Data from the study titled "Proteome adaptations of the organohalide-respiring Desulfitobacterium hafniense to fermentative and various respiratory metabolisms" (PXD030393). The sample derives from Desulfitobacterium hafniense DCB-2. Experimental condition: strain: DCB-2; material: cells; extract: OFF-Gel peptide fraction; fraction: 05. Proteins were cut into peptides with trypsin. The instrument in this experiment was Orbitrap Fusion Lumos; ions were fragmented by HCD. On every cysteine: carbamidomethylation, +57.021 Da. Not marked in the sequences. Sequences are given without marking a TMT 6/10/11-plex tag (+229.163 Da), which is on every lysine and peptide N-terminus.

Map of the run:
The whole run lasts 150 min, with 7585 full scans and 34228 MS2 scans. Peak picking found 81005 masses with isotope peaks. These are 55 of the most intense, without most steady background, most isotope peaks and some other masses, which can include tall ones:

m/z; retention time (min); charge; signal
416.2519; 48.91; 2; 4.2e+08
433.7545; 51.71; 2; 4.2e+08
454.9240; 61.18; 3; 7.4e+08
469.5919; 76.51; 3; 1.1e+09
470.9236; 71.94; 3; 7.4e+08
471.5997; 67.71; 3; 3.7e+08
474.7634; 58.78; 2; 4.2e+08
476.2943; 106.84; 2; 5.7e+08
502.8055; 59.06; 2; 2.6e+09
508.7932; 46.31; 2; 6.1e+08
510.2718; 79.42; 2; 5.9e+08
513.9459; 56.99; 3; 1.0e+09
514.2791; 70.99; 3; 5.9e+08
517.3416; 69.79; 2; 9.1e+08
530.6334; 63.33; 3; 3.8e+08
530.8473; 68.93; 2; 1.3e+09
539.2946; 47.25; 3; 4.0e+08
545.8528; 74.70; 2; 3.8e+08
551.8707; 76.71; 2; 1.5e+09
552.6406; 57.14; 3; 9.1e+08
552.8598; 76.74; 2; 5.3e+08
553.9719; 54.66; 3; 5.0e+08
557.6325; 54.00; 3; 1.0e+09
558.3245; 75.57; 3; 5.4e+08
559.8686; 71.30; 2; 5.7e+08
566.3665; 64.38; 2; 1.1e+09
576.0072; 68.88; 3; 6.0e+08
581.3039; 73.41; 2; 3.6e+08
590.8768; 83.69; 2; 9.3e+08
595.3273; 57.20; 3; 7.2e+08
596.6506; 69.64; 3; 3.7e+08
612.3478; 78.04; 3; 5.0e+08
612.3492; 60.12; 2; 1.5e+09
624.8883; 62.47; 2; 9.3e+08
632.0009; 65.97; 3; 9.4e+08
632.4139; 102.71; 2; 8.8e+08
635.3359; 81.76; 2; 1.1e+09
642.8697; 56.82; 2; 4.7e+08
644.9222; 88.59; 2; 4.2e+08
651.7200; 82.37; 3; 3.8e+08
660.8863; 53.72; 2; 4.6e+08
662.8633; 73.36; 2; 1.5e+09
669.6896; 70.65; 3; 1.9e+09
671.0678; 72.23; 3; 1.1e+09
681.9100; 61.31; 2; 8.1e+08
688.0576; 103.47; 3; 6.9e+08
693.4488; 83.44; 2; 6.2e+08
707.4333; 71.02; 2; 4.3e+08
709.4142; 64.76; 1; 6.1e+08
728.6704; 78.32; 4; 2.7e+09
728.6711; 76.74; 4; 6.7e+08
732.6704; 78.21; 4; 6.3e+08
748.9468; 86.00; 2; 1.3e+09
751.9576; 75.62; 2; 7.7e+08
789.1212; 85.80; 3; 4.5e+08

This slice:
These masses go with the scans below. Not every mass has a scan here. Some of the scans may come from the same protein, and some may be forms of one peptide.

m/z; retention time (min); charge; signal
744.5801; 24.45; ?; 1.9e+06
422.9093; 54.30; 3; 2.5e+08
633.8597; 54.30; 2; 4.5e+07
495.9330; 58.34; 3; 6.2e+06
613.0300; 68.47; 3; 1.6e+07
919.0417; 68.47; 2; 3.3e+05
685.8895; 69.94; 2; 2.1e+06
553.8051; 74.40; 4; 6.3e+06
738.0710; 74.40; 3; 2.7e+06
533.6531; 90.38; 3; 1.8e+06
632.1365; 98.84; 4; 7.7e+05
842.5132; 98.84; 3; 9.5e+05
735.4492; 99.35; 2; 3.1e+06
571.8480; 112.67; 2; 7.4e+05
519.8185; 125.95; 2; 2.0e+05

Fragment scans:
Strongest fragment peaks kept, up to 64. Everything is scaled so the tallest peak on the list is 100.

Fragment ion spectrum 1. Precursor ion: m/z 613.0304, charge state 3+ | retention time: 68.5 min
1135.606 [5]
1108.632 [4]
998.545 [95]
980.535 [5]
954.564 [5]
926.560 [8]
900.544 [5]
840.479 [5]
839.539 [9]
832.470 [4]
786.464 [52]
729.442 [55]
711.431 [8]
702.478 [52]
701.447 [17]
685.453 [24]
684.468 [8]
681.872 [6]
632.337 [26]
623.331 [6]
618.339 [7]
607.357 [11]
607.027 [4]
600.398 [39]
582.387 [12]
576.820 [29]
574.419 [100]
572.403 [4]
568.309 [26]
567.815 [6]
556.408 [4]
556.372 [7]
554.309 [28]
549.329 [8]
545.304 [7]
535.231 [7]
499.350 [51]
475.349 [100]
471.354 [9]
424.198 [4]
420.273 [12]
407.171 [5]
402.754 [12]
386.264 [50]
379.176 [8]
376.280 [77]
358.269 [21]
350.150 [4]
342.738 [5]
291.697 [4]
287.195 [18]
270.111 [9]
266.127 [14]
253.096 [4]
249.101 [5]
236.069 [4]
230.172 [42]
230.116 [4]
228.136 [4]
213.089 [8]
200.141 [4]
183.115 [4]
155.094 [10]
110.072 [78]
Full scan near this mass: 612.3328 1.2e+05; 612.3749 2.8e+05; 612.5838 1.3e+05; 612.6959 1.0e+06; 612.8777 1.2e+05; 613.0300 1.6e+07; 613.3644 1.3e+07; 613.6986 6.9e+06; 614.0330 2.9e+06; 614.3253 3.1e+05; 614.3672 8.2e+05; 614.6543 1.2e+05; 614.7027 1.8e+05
Interpretation: GVITEGPDHQVVK (very strong)
Source protein: 4Fe-4S ferredoxin iron-sulfur binding domain protein (Dhaf_0881, B8FX58)
Explained peaks:
1135.606 [5] (b9)
1108.632 [4] (unassigned)
998.545 [95] (b8)
980.535 [5] (b8-H2O)
954.564 [5] (y6)
926.560 [8] (unassigned)
900.544 [5] (unassigned)
840.479 [5] (unassigned)
839.539 [9] (y5)
832.470 [4] (unassigned)
786.464 [52] (b6)
729.442 [55] (b5)
711.431 [8] (b5-H2O)
702.478 [52] (y4)
701.447 [17] (a5)
685.453 [24] (y4-NH3)
684.468 [8] (y4-H2O)
681.872 [6] (b11(2+))
632.337 [26] (b10(2+))
623.331 [6] (b10-H2O(2+))
618.339 [7] (unassigned)
607.357 [11] (precursor-NH3(3+))
607.027 [4] (precursor-H2O(3+))
600.398 [39] (b4)
582.387 [12] (b4-H2O)
576.820 [29] (unassigned)
574.419 [100] (y3)
572.403 [4] (a4)
568.309 [26] (b9(2+))
567.815 [6] (unassigned)
556.408 [4] (y3-H2O)
556.372 [7] (unassigned)
554.309 [28] (unassigned)
549.329 [8] (unassigned)
545.304 [7] (unassigned)
535.231 [7] (unassigned)
499.350 [51] (b3)
475.349 [100] (y2)
471.354 [9] (a3)
424.198 [4] (unassigned)
420.273 [12] (y5(2+))
407.171 [5] (int(GPDH))
402.754 [12] (unassigned)
386.264 [50] (b2)
379.176 [8] (unassigned)
376.280 [77] (y1)
358.269 [21] (a2)
350.150 [4] (int(PDH))
342.738 [5] (unassigned)
291.697 [4] (unassigned)
287.195 [18] (b1)
270.111 [9] (int(GPD))
266.127 [14] (int(HQ))
253.096 [4] (int(DH))
249.101 [5] (unassigned)
236.069 [4] (unassigned)
230.172 [42] (intact tag)
230.116 [4] (unassigned)
228.136 [4] (int(QV))
213.089 [8] (int(PD))
200.141 [4] (int(QV-CO))
183.115 [4] (unassigned)
155.094 [10] (unassigned)
110.072 [78] (imm(H))

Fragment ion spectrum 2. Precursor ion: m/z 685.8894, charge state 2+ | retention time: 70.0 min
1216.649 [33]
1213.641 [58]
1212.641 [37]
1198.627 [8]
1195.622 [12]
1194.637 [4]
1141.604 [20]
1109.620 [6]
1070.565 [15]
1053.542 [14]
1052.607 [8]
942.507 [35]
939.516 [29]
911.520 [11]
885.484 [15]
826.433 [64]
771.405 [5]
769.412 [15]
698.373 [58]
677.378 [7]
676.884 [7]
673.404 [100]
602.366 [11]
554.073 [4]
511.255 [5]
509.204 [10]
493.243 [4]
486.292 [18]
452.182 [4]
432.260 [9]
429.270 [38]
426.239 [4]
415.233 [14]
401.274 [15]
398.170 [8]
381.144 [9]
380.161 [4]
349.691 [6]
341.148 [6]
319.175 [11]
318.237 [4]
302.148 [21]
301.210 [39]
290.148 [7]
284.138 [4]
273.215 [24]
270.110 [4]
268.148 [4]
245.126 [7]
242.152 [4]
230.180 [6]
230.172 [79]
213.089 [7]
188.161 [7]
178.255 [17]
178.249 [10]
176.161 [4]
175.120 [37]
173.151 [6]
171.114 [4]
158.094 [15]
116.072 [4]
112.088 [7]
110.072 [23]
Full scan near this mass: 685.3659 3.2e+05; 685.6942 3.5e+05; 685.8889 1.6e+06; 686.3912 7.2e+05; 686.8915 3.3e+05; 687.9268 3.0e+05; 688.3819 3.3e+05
Interpretation: AQGPDAGILGSR (very strong)
Source protein: Nicotinate phosphoribosyltransferase (Dhaf_0797, B8FWX4)
Explained peaks:
1216.649 [33] (unassigned)
1213.641 [58] (unassigned)
1212.641 [37] (unassigned)
1198.627 [8] (unassigned)
1195.622 [12] (unassigned)
1194.637 [4] (unassigned)
1141.604 [20] (unassigned)
1109.620 [6] (b10)
1070.565 [15] (y11)
1053.542 [14] (y11-NH3)
1052.607 [8] (b9)
942.507 [35] (y10)
939.516 [29] (b8)
911.520 [11] (a8)
885.484 [15] (y9)
826.433 [64] (b7)
771.405 [5] (y8-NH3)
769.412 [15] (b6)
698.373 [58] (b5)
677.378 [7] (precursor-NH3(2+))
676.884 [7] (precursor-H2O(2+))
673.404 [100] (y7)
602.366 [11] (y6)
554.073 [4] (unassigned)
511.255 [5] (unassigned)
509.204 [10] (unassigned)
493.243 [4] (unassigned)
486.292 [18] (b3)
452.182 [4] (unassigned)
432.260 [9] (y4)
429.270 [38] (b2)
426.239 [4] (unassigned)
415.233 [14] (y4-NH3)
401.274 [15] (a2)
398.170 [8] (int(QGPD))
381.144 [9] (unassigned)
380.161 [4] (unassigned)
349.691 [6] (unassigned)
341.148 [6] (int(GPDA))
319.175 [11] (y3)
318.237 [4] (unassigned)
302.148 [21] (y3-NH3)
301.210 [39] (b1)
290.148 [7] (unassigned)
284.138 [4] (unassigned)
273.215 [24] (a1)
270.110 [4] (int(GPD))
268.148 [4] (unassigned)
245.126 [7] (y2-NH3)
242.152 [4] (int(AGI))
230.180 [6] (unassigned)
230.172 [79] (intact tag)
213.089 [7] (int(PD))
188.161 [7] (unassigned)
178.255 [17] (unassigned)
178.249 [10] (unassigned)
176.161 [4] (unassigned)
175.120 [37] (y1)
173.151 [6] (unassigned)
171.114 [4] (int(GI))
158.094 [15] (y1-NH3)
116.072 [4] (unassigned)
112.088 [7] (imm(R-NH3))
110.072 [23] (unassigned)

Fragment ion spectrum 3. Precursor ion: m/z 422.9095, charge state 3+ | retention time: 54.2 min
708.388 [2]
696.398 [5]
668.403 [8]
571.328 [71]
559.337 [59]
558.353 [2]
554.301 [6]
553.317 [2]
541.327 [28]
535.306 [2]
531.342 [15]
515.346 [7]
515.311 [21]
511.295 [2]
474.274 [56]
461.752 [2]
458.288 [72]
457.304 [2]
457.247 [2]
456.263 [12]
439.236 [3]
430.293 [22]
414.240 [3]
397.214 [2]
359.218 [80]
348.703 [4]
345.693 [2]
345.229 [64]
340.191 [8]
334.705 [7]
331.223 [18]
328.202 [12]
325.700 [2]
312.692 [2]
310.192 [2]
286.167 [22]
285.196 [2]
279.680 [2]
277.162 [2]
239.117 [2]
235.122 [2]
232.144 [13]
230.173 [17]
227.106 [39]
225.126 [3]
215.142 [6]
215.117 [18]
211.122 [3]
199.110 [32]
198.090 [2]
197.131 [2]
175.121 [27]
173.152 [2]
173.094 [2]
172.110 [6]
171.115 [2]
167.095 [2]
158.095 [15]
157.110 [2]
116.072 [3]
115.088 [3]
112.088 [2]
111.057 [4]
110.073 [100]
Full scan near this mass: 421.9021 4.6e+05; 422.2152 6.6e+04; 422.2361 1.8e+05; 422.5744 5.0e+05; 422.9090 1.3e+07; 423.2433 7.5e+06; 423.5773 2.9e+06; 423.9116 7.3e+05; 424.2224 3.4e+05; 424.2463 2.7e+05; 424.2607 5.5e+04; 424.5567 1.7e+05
Interpretation: EVTHPELGR (very strong)
Source protein: Translation initiation factor IF-3 (infC, B8FZK0)
Explained peaks:
708.388 [2] (y6)
696.398 [5] (b4)
668.403 [8] (a4)
571.328 [71] (y5)
559.337 [59] (b3)
558.353 [2] (unassigned)
554.301 [6] (y5-NH3)
553.317 [2] (y5-H2O)
541.327 [28] (b3-H2O)
535.306 [2] (unassigned)
531.342 [15] (a3)
515.346 [7] (unassigned)
515.311 [21] (unassigned)
511.295 [2] (unassigned)
474.274 [56] (y4)
461.752 [2] (b6(2+))
458.288 [72] (b2)
457.304 [2] (unassigned)
457.247 [2] (y4-NH3)
456.263 [12] (y4-H2O)
439.236 [3] (unassigned)
430.293 [22] (a2)
414.240 [3] (unassigned)
397.214 [2] (int(PELG))
359.218 [80] (b1)
348.703 [4] (b4(2+))
345.693 [2] (y6-H2O(2+))
345.229 [64] (y3)
340.191 [8] (int(PEL))
334.705 [7] (unassigned)
331.223 [18] (a1)
328.202 [12] (y3-NH3)
325.700 [2] (unassigned)
312.692 [2] (unassigned)
310.192 [2] (unassigned)
286.167 [22] (y5(2+))
285.196 [2] (unassigned)
279.680 [2] (unassigned)
277.162 [2] (y5-H2O(2+))
239.117 [2] (int(TH))
235.122 [2] (int(HP))
232.144 [13] (y2)
230.173 [17] (intact tag)
227.106 [39] (int(PE))
225.126 [3] (unassigned)
215.142 [6] (unassigned)
215.117 [18] (y2-NH3)
211.122 [3] (int(TH-CO))
199.110 [32] (int(PE-CO))
198.090 [2] (unassigned)
197.131 [2] (unassigned)
175.121 [27] (y1)
173.152 [2] (unassigned)
173.094 [2] (unassigned)
172.110 [6] (unassigned)
171.115 [2] (int(LG))
167.095 [2] (unassigned)
158.095 [15] (y1-NH3)
157.110 [2] (y1-H2O)
116.072 [3] (unassigned)
115.088 [3] (unassigned)
112.088 [2] (imm(R-NH3))
111.057 [4] (unassigned)
110.073 [100] (imm(H))

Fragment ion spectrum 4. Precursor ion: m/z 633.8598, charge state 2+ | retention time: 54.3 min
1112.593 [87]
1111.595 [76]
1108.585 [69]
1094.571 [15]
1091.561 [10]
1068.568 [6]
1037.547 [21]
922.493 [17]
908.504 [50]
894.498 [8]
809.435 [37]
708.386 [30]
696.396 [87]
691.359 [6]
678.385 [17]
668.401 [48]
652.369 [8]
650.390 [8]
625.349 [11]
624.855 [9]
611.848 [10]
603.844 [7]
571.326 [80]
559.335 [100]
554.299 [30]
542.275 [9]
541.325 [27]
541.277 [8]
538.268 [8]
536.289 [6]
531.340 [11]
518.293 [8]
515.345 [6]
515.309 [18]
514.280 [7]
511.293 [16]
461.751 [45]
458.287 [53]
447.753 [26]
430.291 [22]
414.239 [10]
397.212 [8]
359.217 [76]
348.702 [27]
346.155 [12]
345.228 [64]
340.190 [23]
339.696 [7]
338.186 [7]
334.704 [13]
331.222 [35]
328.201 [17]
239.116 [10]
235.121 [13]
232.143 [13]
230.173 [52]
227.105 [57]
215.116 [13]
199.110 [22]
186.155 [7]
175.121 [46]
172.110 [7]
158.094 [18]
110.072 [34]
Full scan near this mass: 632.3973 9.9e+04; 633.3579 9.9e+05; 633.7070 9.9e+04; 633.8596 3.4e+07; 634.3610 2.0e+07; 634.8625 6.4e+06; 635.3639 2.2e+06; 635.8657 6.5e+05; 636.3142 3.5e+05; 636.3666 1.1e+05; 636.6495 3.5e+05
The same neutral mass as scan 3, in a different charge state and at about the same time. The peaks in common include scan 3's b4, b4(2+), b6(2+), y1, y2, y3, y5 and y6.
Interpretation: EVTHPELGR (very strong)
Source protein: Translation initiation factor IF-3 (infC, B8FZK0)
Explained peaks:
1112.593 [87] (unassigned)
1111.595 [76] (unassigned)
1108.585 [69] (unassigned)
1094.571 [15] (unassigned)
1091.561 [10] (unassigned)
1068.568 [6] (unassigned)
1037.547 [21] (unassigned)
922.493 [17] (b6)
908.504 [50] (y8)
894.498 [8] (a6)
809.435 [37] (y7)
708.386 [30] (y6)
696.396 [87] (b4)
691.359 [6] (y6-NH3)
678.385 [17] (b4-H2O)
668.401 [48] (a4)
652.369 [8] (unassigned)
650.390 [8] (unassigned)
625.349 [11] (precursor-NH3(2+))
624.855 [9] (precursor-H2O(2+))
611.848 [10] (unassigned)
603.844 [7] (unassigned)
571.326 [80] (y5)
559.335 [100] (b3)
554.299 [30] (y5-NH3)
542.275 [9] (unassigned)
541.325 [27] (b3-H2O)
541.277 [8] (unassigned)
538.268 [8] (unassigned)
536.289 [6] (unassigned)
531.340 [11] (a3)
518.293 [8] (b7(2+))
515.345 [6] (unassigned)
515.309 [18] (unassigned)
514.280 [7] (unassigned)
511.293 [16] (unassigned)
461.751 [45] (b6(2+))
458.287 [53] (b2)
447.753 [26] (unassigned)
430.291 [22] (a2)
414.239 [10] (unassigned)
397.212 [8] (int(PELG))
359.217 [76] (b1)
348.702 [27] (b4(2+))
346.155 [12] (unassigned)
345.228 [64] (y3)
340.190 [23] (int(PEL))
339.696 [7] (b4-H2O(2+))
338.186 [7] (int(VTH))
334.704 [13] (unassigned)
331.222 [35] (a1)
328.201 [17] (y3-NH3)
239.116 [10] (int(TH))
235.121 [13] (int(HP))
232.143 [13] (y2)
230.173 [52] (intact tag)
227.105 [57] (int(PE))
215.116 [13] (y2-NH3)
199.110 [22] (int(PE-CO))
186.155 [7] (unassigned)
175.121 [46] (y1)
172.110 [7] (unassigned)
158.094 [18] (y1-NH3)
110.072 [34] (imm(H))

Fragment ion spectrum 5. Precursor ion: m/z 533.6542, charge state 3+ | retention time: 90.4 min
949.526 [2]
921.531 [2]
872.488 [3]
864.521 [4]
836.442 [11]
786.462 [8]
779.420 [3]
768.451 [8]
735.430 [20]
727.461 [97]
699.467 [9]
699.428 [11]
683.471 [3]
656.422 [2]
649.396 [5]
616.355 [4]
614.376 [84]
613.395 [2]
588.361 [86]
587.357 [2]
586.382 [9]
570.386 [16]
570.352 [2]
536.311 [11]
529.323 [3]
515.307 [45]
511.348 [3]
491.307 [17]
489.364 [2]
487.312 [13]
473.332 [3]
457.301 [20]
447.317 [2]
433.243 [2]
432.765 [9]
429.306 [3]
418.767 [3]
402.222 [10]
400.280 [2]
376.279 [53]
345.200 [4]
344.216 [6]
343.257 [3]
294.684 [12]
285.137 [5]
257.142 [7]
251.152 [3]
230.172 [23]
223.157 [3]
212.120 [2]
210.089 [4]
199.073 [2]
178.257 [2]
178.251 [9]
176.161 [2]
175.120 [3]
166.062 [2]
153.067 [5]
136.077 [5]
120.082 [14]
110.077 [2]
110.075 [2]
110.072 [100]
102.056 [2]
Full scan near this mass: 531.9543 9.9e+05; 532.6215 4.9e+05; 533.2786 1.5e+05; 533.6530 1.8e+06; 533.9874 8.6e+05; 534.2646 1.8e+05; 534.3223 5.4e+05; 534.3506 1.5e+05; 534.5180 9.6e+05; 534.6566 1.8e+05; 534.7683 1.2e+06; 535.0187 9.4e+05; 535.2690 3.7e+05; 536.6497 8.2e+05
Interpretation: DGIVLHFPDK (very strong)
Source protein: 4Fe-4S ferredoxin iron-sulfur binding domain protein (Dhaf_0551, B8FUX2)
Explained peaks:
949.526 [2] (unassigned)
921.531 [2] (unassigned)
872.488 [3] (y5)
864.521 [4] (b6)
836.442 [11] (unassigned)
786.462 [8] (unassigned)
779.420 [3] (unassigned)
768.451 [8] (unassigned)
735.430 [20] (y4)
727.461 [97] (b5)
699.467 [9] (a5)
699.428 [11] (unassigned)
683.471 [3] (unassigned)
656.422 [2] (unassigned)
649.396 [5] (unassigned)
616.355 [4] (unassigned)
614.376 [84] (b4)
613.395 [2] (unassigned)
588.361 [86] (y3)
587.357 [2] (unassigned)
586.382 [9] (a4)
570.386 [16] (unassigned)
570.352 [2] (y3-H2O)
536.311 [11] (unassigned)
529.323 [3] (unassigned)
515.307 [45] (b3)
511.348 [3] (unassigned)
491.307 [17] (y2)
489.364 [2] (unassigned)
487.312 [13] (a3)
473.332 [3] (unassigned)
457.301 [20] (unassigned)
447.317 [2] (unassigned)
433.243 [2] (unassigned)
432.765 [9] (b6(2+))
429.306 [3] (unassigned)
418.767 [3] (unassigned)
402.222 [10] (b2)
400.280 [2] (unassigned)
376.279 [53] (y1)
345.200 [4] (b1)
344.216 [6] (unassigned)
343.257 [3] (unassigned)
294.684 [12] (y3(2+))
285.137 [5] (int(HF))
257.142 [7] (int(HF-CO))
251.152 [3] (int(LH))
230.172 [23] (intact tag)
223.157 [3] (int(LH-CO))
212.120 [2] (unassigned)
210.089 [4] (unassigned)
199.073 [2] (unassigned)
178.257 [2] (unassigned)
178.251 [9] (unassigned)
176.161 [2] (unassigned)
175.120 [3] (unassigned)
166.062 [2] (unassigned)
153.067 [5] (unassigned)
136.077 [5] (unassigned)
120.082 [14] (imm(F))
110.077 [2] (unassigned)
110.075 [2] (unassigned)
110.072 [100] (imm(H))
102.056 [2] (unassigned)

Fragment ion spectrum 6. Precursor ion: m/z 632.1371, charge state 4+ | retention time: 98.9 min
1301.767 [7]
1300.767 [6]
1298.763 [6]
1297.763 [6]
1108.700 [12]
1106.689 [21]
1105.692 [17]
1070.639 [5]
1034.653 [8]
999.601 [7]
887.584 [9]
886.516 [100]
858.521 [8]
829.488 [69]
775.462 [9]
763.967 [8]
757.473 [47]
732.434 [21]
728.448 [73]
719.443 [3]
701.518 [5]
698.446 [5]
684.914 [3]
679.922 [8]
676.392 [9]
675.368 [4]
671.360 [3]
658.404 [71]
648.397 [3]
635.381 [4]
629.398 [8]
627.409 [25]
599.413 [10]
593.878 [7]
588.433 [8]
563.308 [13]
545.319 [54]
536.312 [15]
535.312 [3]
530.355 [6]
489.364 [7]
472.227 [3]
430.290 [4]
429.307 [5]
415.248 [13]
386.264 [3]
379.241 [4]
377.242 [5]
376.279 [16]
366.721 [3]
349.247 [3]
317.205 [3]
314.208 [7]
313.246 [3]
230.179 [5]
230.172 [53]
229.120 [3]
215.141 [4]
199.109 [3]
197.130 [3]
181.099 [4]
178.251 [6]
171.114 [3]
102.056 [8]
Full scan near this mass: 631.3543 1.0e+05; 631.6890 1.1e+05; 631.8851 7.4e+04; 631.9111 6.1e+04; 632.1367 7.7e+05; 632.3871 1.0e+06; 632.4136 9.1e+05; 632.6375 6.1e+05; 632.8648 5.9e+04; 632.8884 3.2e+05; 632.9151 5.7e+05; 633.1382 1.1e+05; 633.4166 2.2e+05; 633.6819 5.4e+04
Interpretation: SLDLVEIAPTAKPPVCK (very strong)
Source protein: Translation initiation factor IF-3 (infC, B8FZK0)
Explained peaks:
1301.767 [7] (unassigned)
1300.767 [6] (unassigned)
1298.763 [6] (unassigned)
1297.763 [6] (unassigned)
1108.700 [12] (unassigned)
1106.689 [21] (unassigned)
1105.692 [17] (unassigned)
1070.639 [5] (b8)
1034.653 [8] (unassigned)
999.601 [7] (b7)
887.584 [9] (unassigned)
886.516 [100] (b6)
858.521 [8] (a6)
829.488 [69] (y5)
775.462 [9] (unassigned)
763.967 [8] (y10(2+))
757.473 [47] (b5)
732.434 [21] (y4)
728.448 [73] (y9(2+))
719.443 [3] (y9-H2O(2+))
701.518 [5] (unassigned)
698.446 [5] (unassigned)
684.914 [3] (unassigned)
679.922 [8] (y8(2+))
676.392 [9] (unassigned)
675.368 [4] (unassigned)
671.360 [3] (unassigned)
658.404 [71] (b4)
648.397 [3] (unassigned)
635.381 [4] (y3)
629.398 [8] (y7(2+))
627.409 [25] (int(PTAK))
599.413 [10] (unassigned)
593.878 [7] (y6(2+))
588.433 [8] (unassigned)
563.308 [13] (unassigned)
545.319 [54] (b3)
536.312 [15] (y2)
535.312 [3] (unassigned)
530.355 [6] (int(TAK))
489.364 [7] (unassigned)
472.227 [3] (unassigned)
430.290 [4] (b2)
429.307 [5] (int(AK))
415.248 [13] (y5(2+))
386.264 [3] (unassigned)
379.241 [4] (unassigned)
377.242 [5] (unassigned)
376.279 [16] (y1)
366.721 [3] (y4(2+))
349.247 [3] (unassigned)
317.205 [3] (b1)
314.208 [7] (unassigned)
313.246 [3] (unassigned)
230.179 [5] (unassigned)
230.172 [53] (intact tag)
229.120 [3] (int(LD))
215.141 [4] (unassigned)
199.109 [3] (int(PT))
197.130 [3] (int(PV))
181.099 [4] (int(PT-H2O))
178.251 [6] (unassigned)
171.114 [3] (int(PT-CO))
102.056 [8] (imm(E))

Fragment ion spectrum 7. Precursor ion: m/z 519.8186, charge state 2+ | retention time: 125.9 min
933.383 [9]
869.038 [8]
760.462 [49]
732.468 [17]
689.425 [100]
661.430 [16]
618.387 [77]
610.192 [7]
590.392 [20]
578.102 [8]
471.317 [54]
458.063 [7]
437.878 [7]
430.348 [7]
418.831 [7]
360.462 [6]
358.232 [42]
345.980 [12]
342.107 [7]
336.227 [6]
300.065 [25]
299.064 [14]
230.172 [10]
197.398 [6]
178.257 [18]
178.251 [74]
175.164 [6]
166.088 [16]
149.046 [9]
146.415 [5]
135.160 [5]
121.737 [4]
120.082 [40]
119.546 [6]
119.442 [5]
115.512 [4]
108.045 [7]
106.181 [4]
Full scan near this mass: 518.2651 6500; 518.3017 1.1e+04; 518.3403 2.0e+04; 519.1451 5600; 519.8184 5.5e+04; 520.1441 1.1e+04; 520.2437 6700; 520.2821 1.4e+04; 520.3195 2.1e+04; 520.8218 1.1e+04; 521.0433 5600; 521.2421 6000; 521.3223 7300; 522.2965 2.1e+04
Interpretation: QLFAAIF (very strong)
Source protein: 4Fe-4S ferredoxin iron-sulfur binding domain protein (Dhaf_0881, B8FX58)
Explained peaks:
933.383 [9] (unassigned)
869.038 [8] (unassigned)
760.462 [49] (b5)
732.468 [17] (a5)
689.425 [100] (b4)
661.430 [16] (a4)
618.387 [77] (b3)
610.192 [7] (unassigned)
590.392 [20] (a3)
578.102 [8] (unassigned)
471.317 [54] (b2)
458.063 [7] (unassigned)
437.878 [7] (unassigned)
430.348 [7] (unassigned)
418.831 [7] (unassigned)
360.462 [6] (unassigned)
358.232 [42] (b1)
345.980 [12] (unassigned)
342.107 [7] (unassigned)
336.227 [6] (unassigned)
300.065 [25] (unassigned)
299.064 [14] (unassigned)
230.172 [10] (intact tag)
197.398 [6] (unassigned)
178.257 [18] (unassigned)
178.251 [74] (unassigned)
175.164 [6] (unassigned)
166.088 [16] (y1)
149.046 [9] (unassigned)
146.415 [5] (unassigned)
135.160 [5] (unassigned)
121.737 [4] (unassigned)
120.082 [40] (imm(F))
119.546 [6] (unassigned)
119.442 [5] (unassigned)
115.512 [4] (unassigned)
108.045 [7] (unassigned)
106.181 [4] (unassigned)

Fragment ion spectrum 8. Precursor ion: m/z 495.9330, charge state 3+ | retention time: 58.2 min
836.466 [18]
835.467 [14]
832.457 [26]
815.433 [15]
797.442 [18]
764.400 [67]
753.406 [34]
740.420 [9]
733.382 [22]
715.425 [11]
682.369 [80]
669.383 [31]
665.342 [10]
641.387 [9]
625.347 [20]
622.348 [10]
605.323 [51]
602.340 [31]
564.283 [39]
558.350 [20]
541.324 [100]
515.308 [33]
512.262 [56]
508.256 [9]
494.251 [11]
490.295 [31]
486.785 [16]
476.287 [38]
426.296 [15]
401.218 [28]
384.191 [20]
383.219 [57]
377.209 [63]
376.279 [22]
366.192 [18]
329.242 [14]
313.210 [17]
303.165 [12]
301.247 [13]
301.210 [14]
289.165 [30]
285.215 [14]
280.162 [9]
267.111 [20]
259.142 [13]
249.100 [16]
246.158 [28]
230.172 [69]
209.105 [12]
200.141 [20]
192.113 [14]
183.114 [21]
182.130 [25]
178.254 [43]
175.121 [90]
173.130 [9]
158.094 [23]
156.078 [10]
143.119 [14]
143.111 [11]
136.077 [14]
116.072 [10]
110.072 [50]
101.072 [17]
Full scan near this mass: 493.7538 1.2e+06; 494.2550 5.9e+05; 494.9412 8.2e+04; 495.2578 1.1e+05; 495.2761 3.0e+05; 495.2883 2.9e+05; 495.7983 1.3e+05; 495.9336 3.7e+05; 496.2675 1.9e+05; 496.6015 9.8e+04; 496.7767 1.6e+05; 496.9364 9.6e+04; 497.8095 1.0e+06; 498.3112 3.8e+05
Interpretation: M[Oxidation]LDQAGLEHAR (very strong)
Source protein: Nicotinate phosphoribosyltransferase (Dhaf_0797, B8FWX4)
Explained peaks:
836.466 [18] (unassigned)
835.467 [14] (unassigned)
832.457 [26] (unassigned)
815.433 [15] (unassigned)
797.442 [18] (b6-CH4SO)
764.400 [67] (unassigned)
753.406 [34] (y7)
740.420 [9] (b5-CH4SO)
733.382 [22] (b4)
715.425 [11] (unassigned)
682.369 [80] (y6)
669.383 [31] (b4-CH4SO)
665.342 [10] (y6-NH3)
641.387 [9] (unassigned)
625.347 [20] (y5)
622.348 [10] (unassigned)
605.323 [51] (b3)
602.340 [31] (unassigned)
564.283 [39] (unassigned)
558.350 [20] (unassigned)
541.324 [100] (b3-CH4SO)
515.308 [33] (unassigned)
512.262 [56] (y4)
508.256 [9] (unassigned)
494.251 [11] (y4-H2O)
490.295 [31] (b2)
486.785 [16] (unassigned)
476.287 [38] (unassigned)
426.296 [15] (b2-CH4SO)
401.218 [28] (unassigned)
384.191 [20] (unassigned)
383.219 [57] (y3)
377.209 [63] (b1)
376.279 [22] (unassigned)
366.192 [18] (y3-NH3)
329.242 [14] (unassigned)
313.210 [17] (unassigned)
303.165 [12] (unassigned)
301.247 [13] (unassigned)
301.210 [14] (unassigned)
289.165 [30] (unassigned)
285.215 [14] (unassigned)
280.162 [9] (unassigned)
267.111 [20] (unassigned)
259.142 [13] (unassigned)
249.100 [16] (unassigned)
246.158 [28] (y2)
230.172 [69] (intact tag)
209.105 [12] (unassigned)
200.141 [20] (unassigned)
192.113 [14] (y3(2+))
183.114 [21] (unassigned)
182.130 [25] (unassigned)
178.254 [43] (unassigned)
175.121 [90] (y1)
173.130 [9] (unassigned)
158.094 [23] (y1-NH3)
156.078 [10] (unassigned)
143.119 [14] (unassigned)
143.111 [11] (unassigned)
136.077 [14] (unassigned)
116.072 [10] (unassigned)
110.072 [50] (imm(H))
101.072 [17] (imm(Q))

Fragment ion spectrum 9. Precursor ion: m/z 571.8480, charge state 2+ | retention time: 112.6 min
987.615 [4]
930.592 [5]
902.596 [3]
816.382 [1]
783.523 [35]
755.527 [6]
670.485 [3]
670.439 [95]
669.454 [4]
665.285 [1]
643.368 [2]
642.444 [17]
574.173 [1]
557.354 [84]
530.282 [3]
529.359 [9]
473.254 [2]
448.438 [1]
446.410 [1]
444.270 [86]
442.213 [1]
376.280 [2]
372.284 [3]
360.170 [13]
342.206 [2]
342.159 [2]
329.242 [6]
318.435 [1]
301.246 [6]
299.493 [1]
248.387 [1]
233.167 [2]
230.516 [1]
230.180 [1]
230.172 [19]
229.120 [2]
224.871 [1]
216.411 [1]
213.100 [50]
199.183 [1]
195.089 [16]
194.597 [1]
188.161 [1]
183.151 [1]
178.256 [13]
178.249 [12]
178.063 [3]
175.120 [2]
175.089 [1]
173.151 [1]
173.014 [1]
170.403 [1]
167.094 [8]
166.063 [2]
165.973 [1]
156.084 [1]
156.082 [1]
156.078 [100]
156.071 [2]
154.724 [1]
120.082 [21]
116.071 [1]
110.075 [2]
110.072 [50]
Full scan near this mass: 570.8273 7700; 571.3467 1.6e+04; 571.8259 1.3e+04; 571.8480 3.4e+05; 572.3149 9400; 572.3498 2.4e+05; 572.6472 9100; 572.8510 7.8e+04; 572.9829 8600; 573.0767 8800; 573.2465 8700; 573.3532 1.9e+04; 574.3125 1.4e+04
Interpretation: VDLIIFGH (very strong)
Source protein: Phosphoesterase (Dhaf_3036, B8FZZ8)
Explained peaks:
987.615 [4] (b7)
930.592 [5] (b6)
902.596 [3] (a6)
816.382 [1] (unassigned)
783.523 [35] (b5)
755.527 [6] (a5)
670.485 [3] (unassigned)
670.439 [95] (b4)
669.454 [4] (unassigned)
665.285 [1] (unassigned)
643.368 [2] (unassigned)
642.444 [17] (a4)
574.173 [1] (unassigned)
557.354 [84] (b3)
530.282 [3] (unassigned)
529.359 [9] (a3)
473.254 [2] (y4)
448.438 [1] (unassigned)
446.410 [1] (unassigned)
444.270 [86] (b2)
442.213 [1] (unassigned)
376.280 [2] (unassigned)
372.284 [3] (unassigned)
360.170 [13] (y3)
342.206 [2] (int(DLI))
342.159 [2] (y3-H2O)
329.242 [6] (b1)
318.435 [1] (unassigned)
301.246 [6] (a1)
299.493 [1] (unassigned)
248.387 [1] (unassigned)
233.167 [2] (unassigned)
230.516 [1] (unassigned)
230.180 [1] (unassigned)
230.172 [19] (intact tag)
229.120 [2] (int(DL))
224.871 [1] (unassigned)
216.411 [1] (unassigned)
213.100 [50] (y2)
199.183 [1] (unassigned)
195.089 [16] (y2-H2O)
194.597 [1] (unassigned)
188.161 [1] (unassigned)
183.151 [1] (unassigned)
178.256 [13] (unassigned)
178.249 [12] (unassigned)
178.063 [3] (unassigned)
175.120 [2] (unassigned)
175.089 [1] (unassigned)
173.151 [1] (unassigned)
173.014 [1] (unassigned)
170.403 [1] (unassigned)
167.094 [8] (unassigned)
166.063 [2] (unassigned)
165.973 [1] (unassigned)
156.084 [1] (unassigned)
156.082 [1] (unassigned)
156.078 [100] (y1)
156.071 [2] (unassigned)
154.724 [1] (unassigned)
120.082 [21] (imm(F))
116.071 [1] (unassigned)
110.075 [2] (unassigned)
110.072 [50] (imm(H))

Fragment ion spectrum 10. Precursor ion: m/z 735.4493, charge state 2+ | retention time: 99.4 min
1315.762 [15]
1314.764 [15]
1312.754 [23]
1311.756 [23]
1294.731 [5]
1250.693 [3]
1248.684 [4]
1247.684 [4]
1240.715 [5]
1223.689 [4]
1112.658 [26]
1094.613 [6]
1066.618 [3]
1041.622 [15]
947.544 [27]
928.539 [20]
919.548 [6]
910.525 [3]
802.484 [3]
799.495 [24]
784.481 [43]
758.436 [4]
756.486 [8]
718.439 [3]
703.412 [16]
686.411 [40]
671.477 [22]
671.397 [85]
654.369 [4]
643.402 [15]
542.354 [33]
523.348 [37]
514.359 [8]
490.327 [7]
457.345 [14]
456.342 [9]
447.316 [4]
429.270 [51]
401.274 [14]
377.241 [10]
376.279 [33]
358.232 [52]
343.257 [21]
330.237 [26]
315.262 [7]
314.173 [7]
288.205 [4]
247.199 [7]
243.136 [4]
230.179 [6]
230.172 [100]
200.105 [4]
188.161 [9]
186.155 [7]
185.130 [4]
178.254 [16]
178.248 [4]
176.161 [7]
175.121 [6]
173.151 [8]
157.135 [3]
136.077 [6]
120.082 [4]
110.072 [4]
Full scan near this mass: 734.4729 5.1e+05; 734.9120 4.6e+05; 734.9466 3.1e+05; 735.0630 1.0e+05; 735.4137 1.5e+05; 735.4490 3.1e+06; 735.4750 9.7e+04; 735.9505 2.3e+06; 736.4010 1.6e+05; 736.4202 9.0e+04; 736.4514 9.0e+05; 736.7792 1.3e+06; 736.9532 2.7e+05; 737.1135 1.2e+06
Interpretation: QALEIYFK (very strong)
Source protein: NAD-dependent epimerase/dehydratase (Dhaf_4463, B8FVR4)
Explained peaks:
1315.762 [15] (unassigned)
1314.764 [15] (unassigned)
1312.754 [23] (unassigned)
1311.756 [23] (unassigned)
1294.731 [5] (unassigned)
1250.693 [3] (unassigned)
1248.684 [4] (unassigned)
1247.684 [4] (unassigned)
1240.715 [5] (unassigned)
1223.689 [4] (unassigned)
1112.658 [26] (y7)
1094.613 [6] (b7)
1066.618 [3] (a7)
1041.622 [15] (y6)
947.544 [27] (b6)
928.539 [20] (y5)
919.548 [6] (a6)
910.525 [3] (y5-H2O)
802.484 [3] (unassigned)
799.495 [24] (y4)
784.481 [43] (b5)
758.436 [4] (unassigned)
756.486 [8] (a5)
718.439 [3] (unassigned)
703.412 [16] (unassigned)
686.411 [40] (y3)
671.477 [22] (unassigned)
671.397 [85] (b4)
654.369 [4] (b4-NH3)
643.402 [15] (a4)
542.354 [33] (b3)
523.348 [37] (y2)
514.359 [8] (a3)
490.327 [7] (unassigned)
457.345 [14] (unassigned)
456.342 [9] (unassigned)
447.316 [4] (unassigned)
429.270 [51] (b2)
401.274 [14] (a2)
377.241 [10] (unassigned)
376.279 [33] (y1)
358.232 [52] (b1)
343.257 [21] (unassigned)
330.237 [26] (a1)
315.262 [7] (unassigned)
314.173 [7] (int(ALE))
288.205 [4] (unassigned)
247.199 [7] (unassigned)
243.136 [4] (int(LE))
230.179 [6] (unassigned)
230.172 [100] (intact tag)
200.105 [4] (unassigned)
188.161 [9] (unassigned)
186.155 [7] (unassigned)
185.130 [4] (int(AL))
178.254 [16] (unassigned)
178.248 [4] (unassigned)
176.161 [7] (unassigned)
175.121 [6] (unassigned)
173.151 [8] (unassigned)
157.135 [3] (int(AL-CO))
136.077 [6] (imm(Y))
120.082 [4] (imm(F))
110.072 [4] (unassigned)

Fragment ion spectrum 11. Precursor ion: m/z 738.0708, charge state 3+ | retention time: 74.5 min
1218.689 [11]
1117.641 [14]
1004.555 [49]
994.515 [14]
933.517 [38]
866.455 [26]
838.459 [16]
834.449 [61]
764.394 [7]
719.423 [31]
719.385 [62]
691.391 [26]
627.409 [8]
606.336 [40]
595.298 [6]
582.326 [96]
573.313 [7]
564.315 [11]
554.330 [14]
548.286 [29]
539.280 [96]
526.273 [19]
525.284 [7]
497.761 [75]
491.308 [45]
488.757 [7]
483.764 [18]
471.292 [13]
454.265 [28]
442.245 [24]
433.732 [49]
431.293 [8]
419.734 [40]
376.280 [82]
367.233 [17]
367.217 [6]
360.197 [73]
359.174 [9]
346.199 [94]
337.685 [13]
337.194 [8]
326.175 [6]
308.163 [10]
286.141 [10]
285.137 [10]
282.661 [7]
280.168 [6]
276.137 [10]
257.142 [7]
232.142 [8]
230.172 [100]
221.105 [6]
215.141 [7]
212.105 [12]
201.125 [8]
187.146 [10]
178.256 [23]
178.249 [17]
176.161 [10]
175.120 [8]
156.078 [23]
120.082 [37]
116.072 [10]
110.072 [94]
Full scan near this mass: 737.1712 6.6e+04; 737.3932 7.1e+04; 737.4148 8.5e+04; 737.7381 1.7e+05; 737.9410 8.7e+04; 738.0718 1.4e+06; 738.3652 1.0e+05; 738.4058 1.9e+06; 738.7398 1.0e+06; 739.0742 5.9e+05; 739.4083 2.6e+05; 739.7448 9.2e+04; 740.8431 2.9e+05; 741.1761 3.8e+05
Interpretation: HSQHFQTIAVDIDDK (very strong)
Source protein: NAD-dependent epimerase/dehydratase (Dhaf_4463, B8FVR4)
Explained peaks:
1218.689 [11] (y9)
1117.641 [14] (y8)
1004.555 [49] (y7)
994.515 [14] (b6)
933.517 [38] (y6)
866.455 [26] (b5)
838.459 [16] (a5)
834.449 [61] (y5)
764.394 [7] (unassigned)
719.423 [31] (y4)
719.385 [62] (b4)
691.391 [26] (a4)
627.409 [8] (unassigned)
606.336 [40] (y3)
595.298 [6] (unassigned)
582.326 [96] (b3)
573.313 [7] (unassigned)
564.315 [11] (b3-H2O)
554.330 [14] (a3)
548.286 [29] (b7(2+))
539.280 [96] (b7-H2O(2+))
526.273 [19] (unassigned)
525.284 [7] (unassigned)
497.761 [75] (b6(2+))
491.308 [45] (y2)
488.757 [7] (b6-H2O(2+))
483.764 [18] (unassigned)
471.292 [13] (unassigned)
454.265 [28] (b2)
442.245 [24] (unassigned)
433.732 [49] (b5(2+))
431.293 [8] (unassigned)
419.734 [40] (unassigned)
376.280 [82] (y1)
367.233 [17] (b1)
367.217 [6] (unassigned)
360.197 [73] (b4(2+))
359.174 [9] (unassigned)
346.199 [94] (unassigned)
337.685 [13] (unassigned)
337.194 [8] (unassigned)
326.175 [6] (unassigned)
308.163 [10] (unassigned)
286.141 [10] (int(AVD))
285.137 [10] (int(HF))
282.661 [7] (b3-H2O(2+))
280.168 [6] (unassigned)
276.137 [10] (int(FQ))
257.142 [7] (int(HF-CO))
232.142 [8] (unassigned)
230.172 [100] (intact tag)
221.105 [6] (unassigned)
215.141 [7] (int(TI))
212.105 [12] (unassigned)
201.125 [8] (unassigned)
187.146 [10] (int(TI-CO))
178.256 [23] (unassigned)
178.249 [17] (unassigned)
176.161 [10] (unassigned)
175.120 [8] (unassigned)
156.078 [23] (unassigned)
120.082 [37] (imm(F))
116.072 [10] (unassigned)
110.072 [94] (imm(H))

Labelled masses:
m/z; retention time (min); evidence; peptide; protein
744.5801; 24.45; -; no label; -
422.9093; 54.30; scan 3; EVTHPELGR; infC
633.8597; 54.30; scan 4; EVTHPELGR; infC
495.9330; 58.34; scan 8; M[Oxidation]LDQAGLEHAR; Nicotinate phosphoribosyltransferase (B8FWX4)
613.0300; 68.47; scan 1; GVITEGPDHQVVK; 4Fe-4S ferredoxin iron-sulfur binding domain protein (B8FX58)
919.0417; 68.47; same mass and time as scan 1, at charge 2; GVITEGPDHQVVK; 4Fe-4S ferredoxin iron-sulfur binding domain protein (B8FX58)
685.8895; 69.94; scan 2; AQGPDAGILGSR; Nicotinate phosphoribosyltransferase (B8FWX4)
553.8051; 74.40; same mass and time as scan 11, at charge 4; HSQHFQTIAVDIDDK; NAD-dependent epimerase/dehydratase (B8FVR4)
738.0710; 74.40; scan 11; HSQHFQTIAVDIDDK; NAD-dependent epimerase/dehydratase (B8FVR4)
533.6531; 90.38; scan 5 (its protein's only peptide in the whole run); DGIVLHFPDK; 4Fe-4S ferredoxin iron-sulfur binding domain protein (B8FUX2) (rests on one peptide)
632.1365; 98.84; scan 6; SLDLVEIAPTAKPPVCK; infC
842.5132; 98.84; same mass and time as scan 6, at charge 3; SLDLVEIAPTAKPPVCK; infC
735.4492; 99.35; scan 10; QALEIYFK; NAD-dependent epimerase/dehydratase (B8FVR4)
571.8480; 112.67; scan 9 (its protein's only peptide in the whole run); VDLIIFGH; Phosphoesterase (B8FZZ8) (rests on one peptide)
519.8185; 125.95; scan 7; QLFAAIF; 4Fe-4S ferredoxin iron-sulfur binding domain protein (B8FX58)

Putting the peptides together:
- Scans 1 and 7: 2 peptides of 4Fe-4S ferredoxin iron-sulfur binding domain protein (Dhaf_0881, B8FX58). These scans cover residues 30-36 and 105-117 of its 166 residues.
- Scans 2 and 8: 2 peptides of Nicotinate phosphoribosyltransferase (Dhaf_0797, B8FWX4). These scans cover residues 159-170 and 274-284 of its 485 residues.
- Scans 3, 4 and 6: 2 peptides of Translation initiation factor IF-3 (infC, B8FZK0). These scans cover residues 69-85 and 153-161 of its 198 residues.
- Scans 10 and 11: 2 peptides of NAD-dependent epimerase/dehydratase (Dhaf_4463, B8FVR4). These scans cover residues 25-39 and 146-153 of its 285 residues.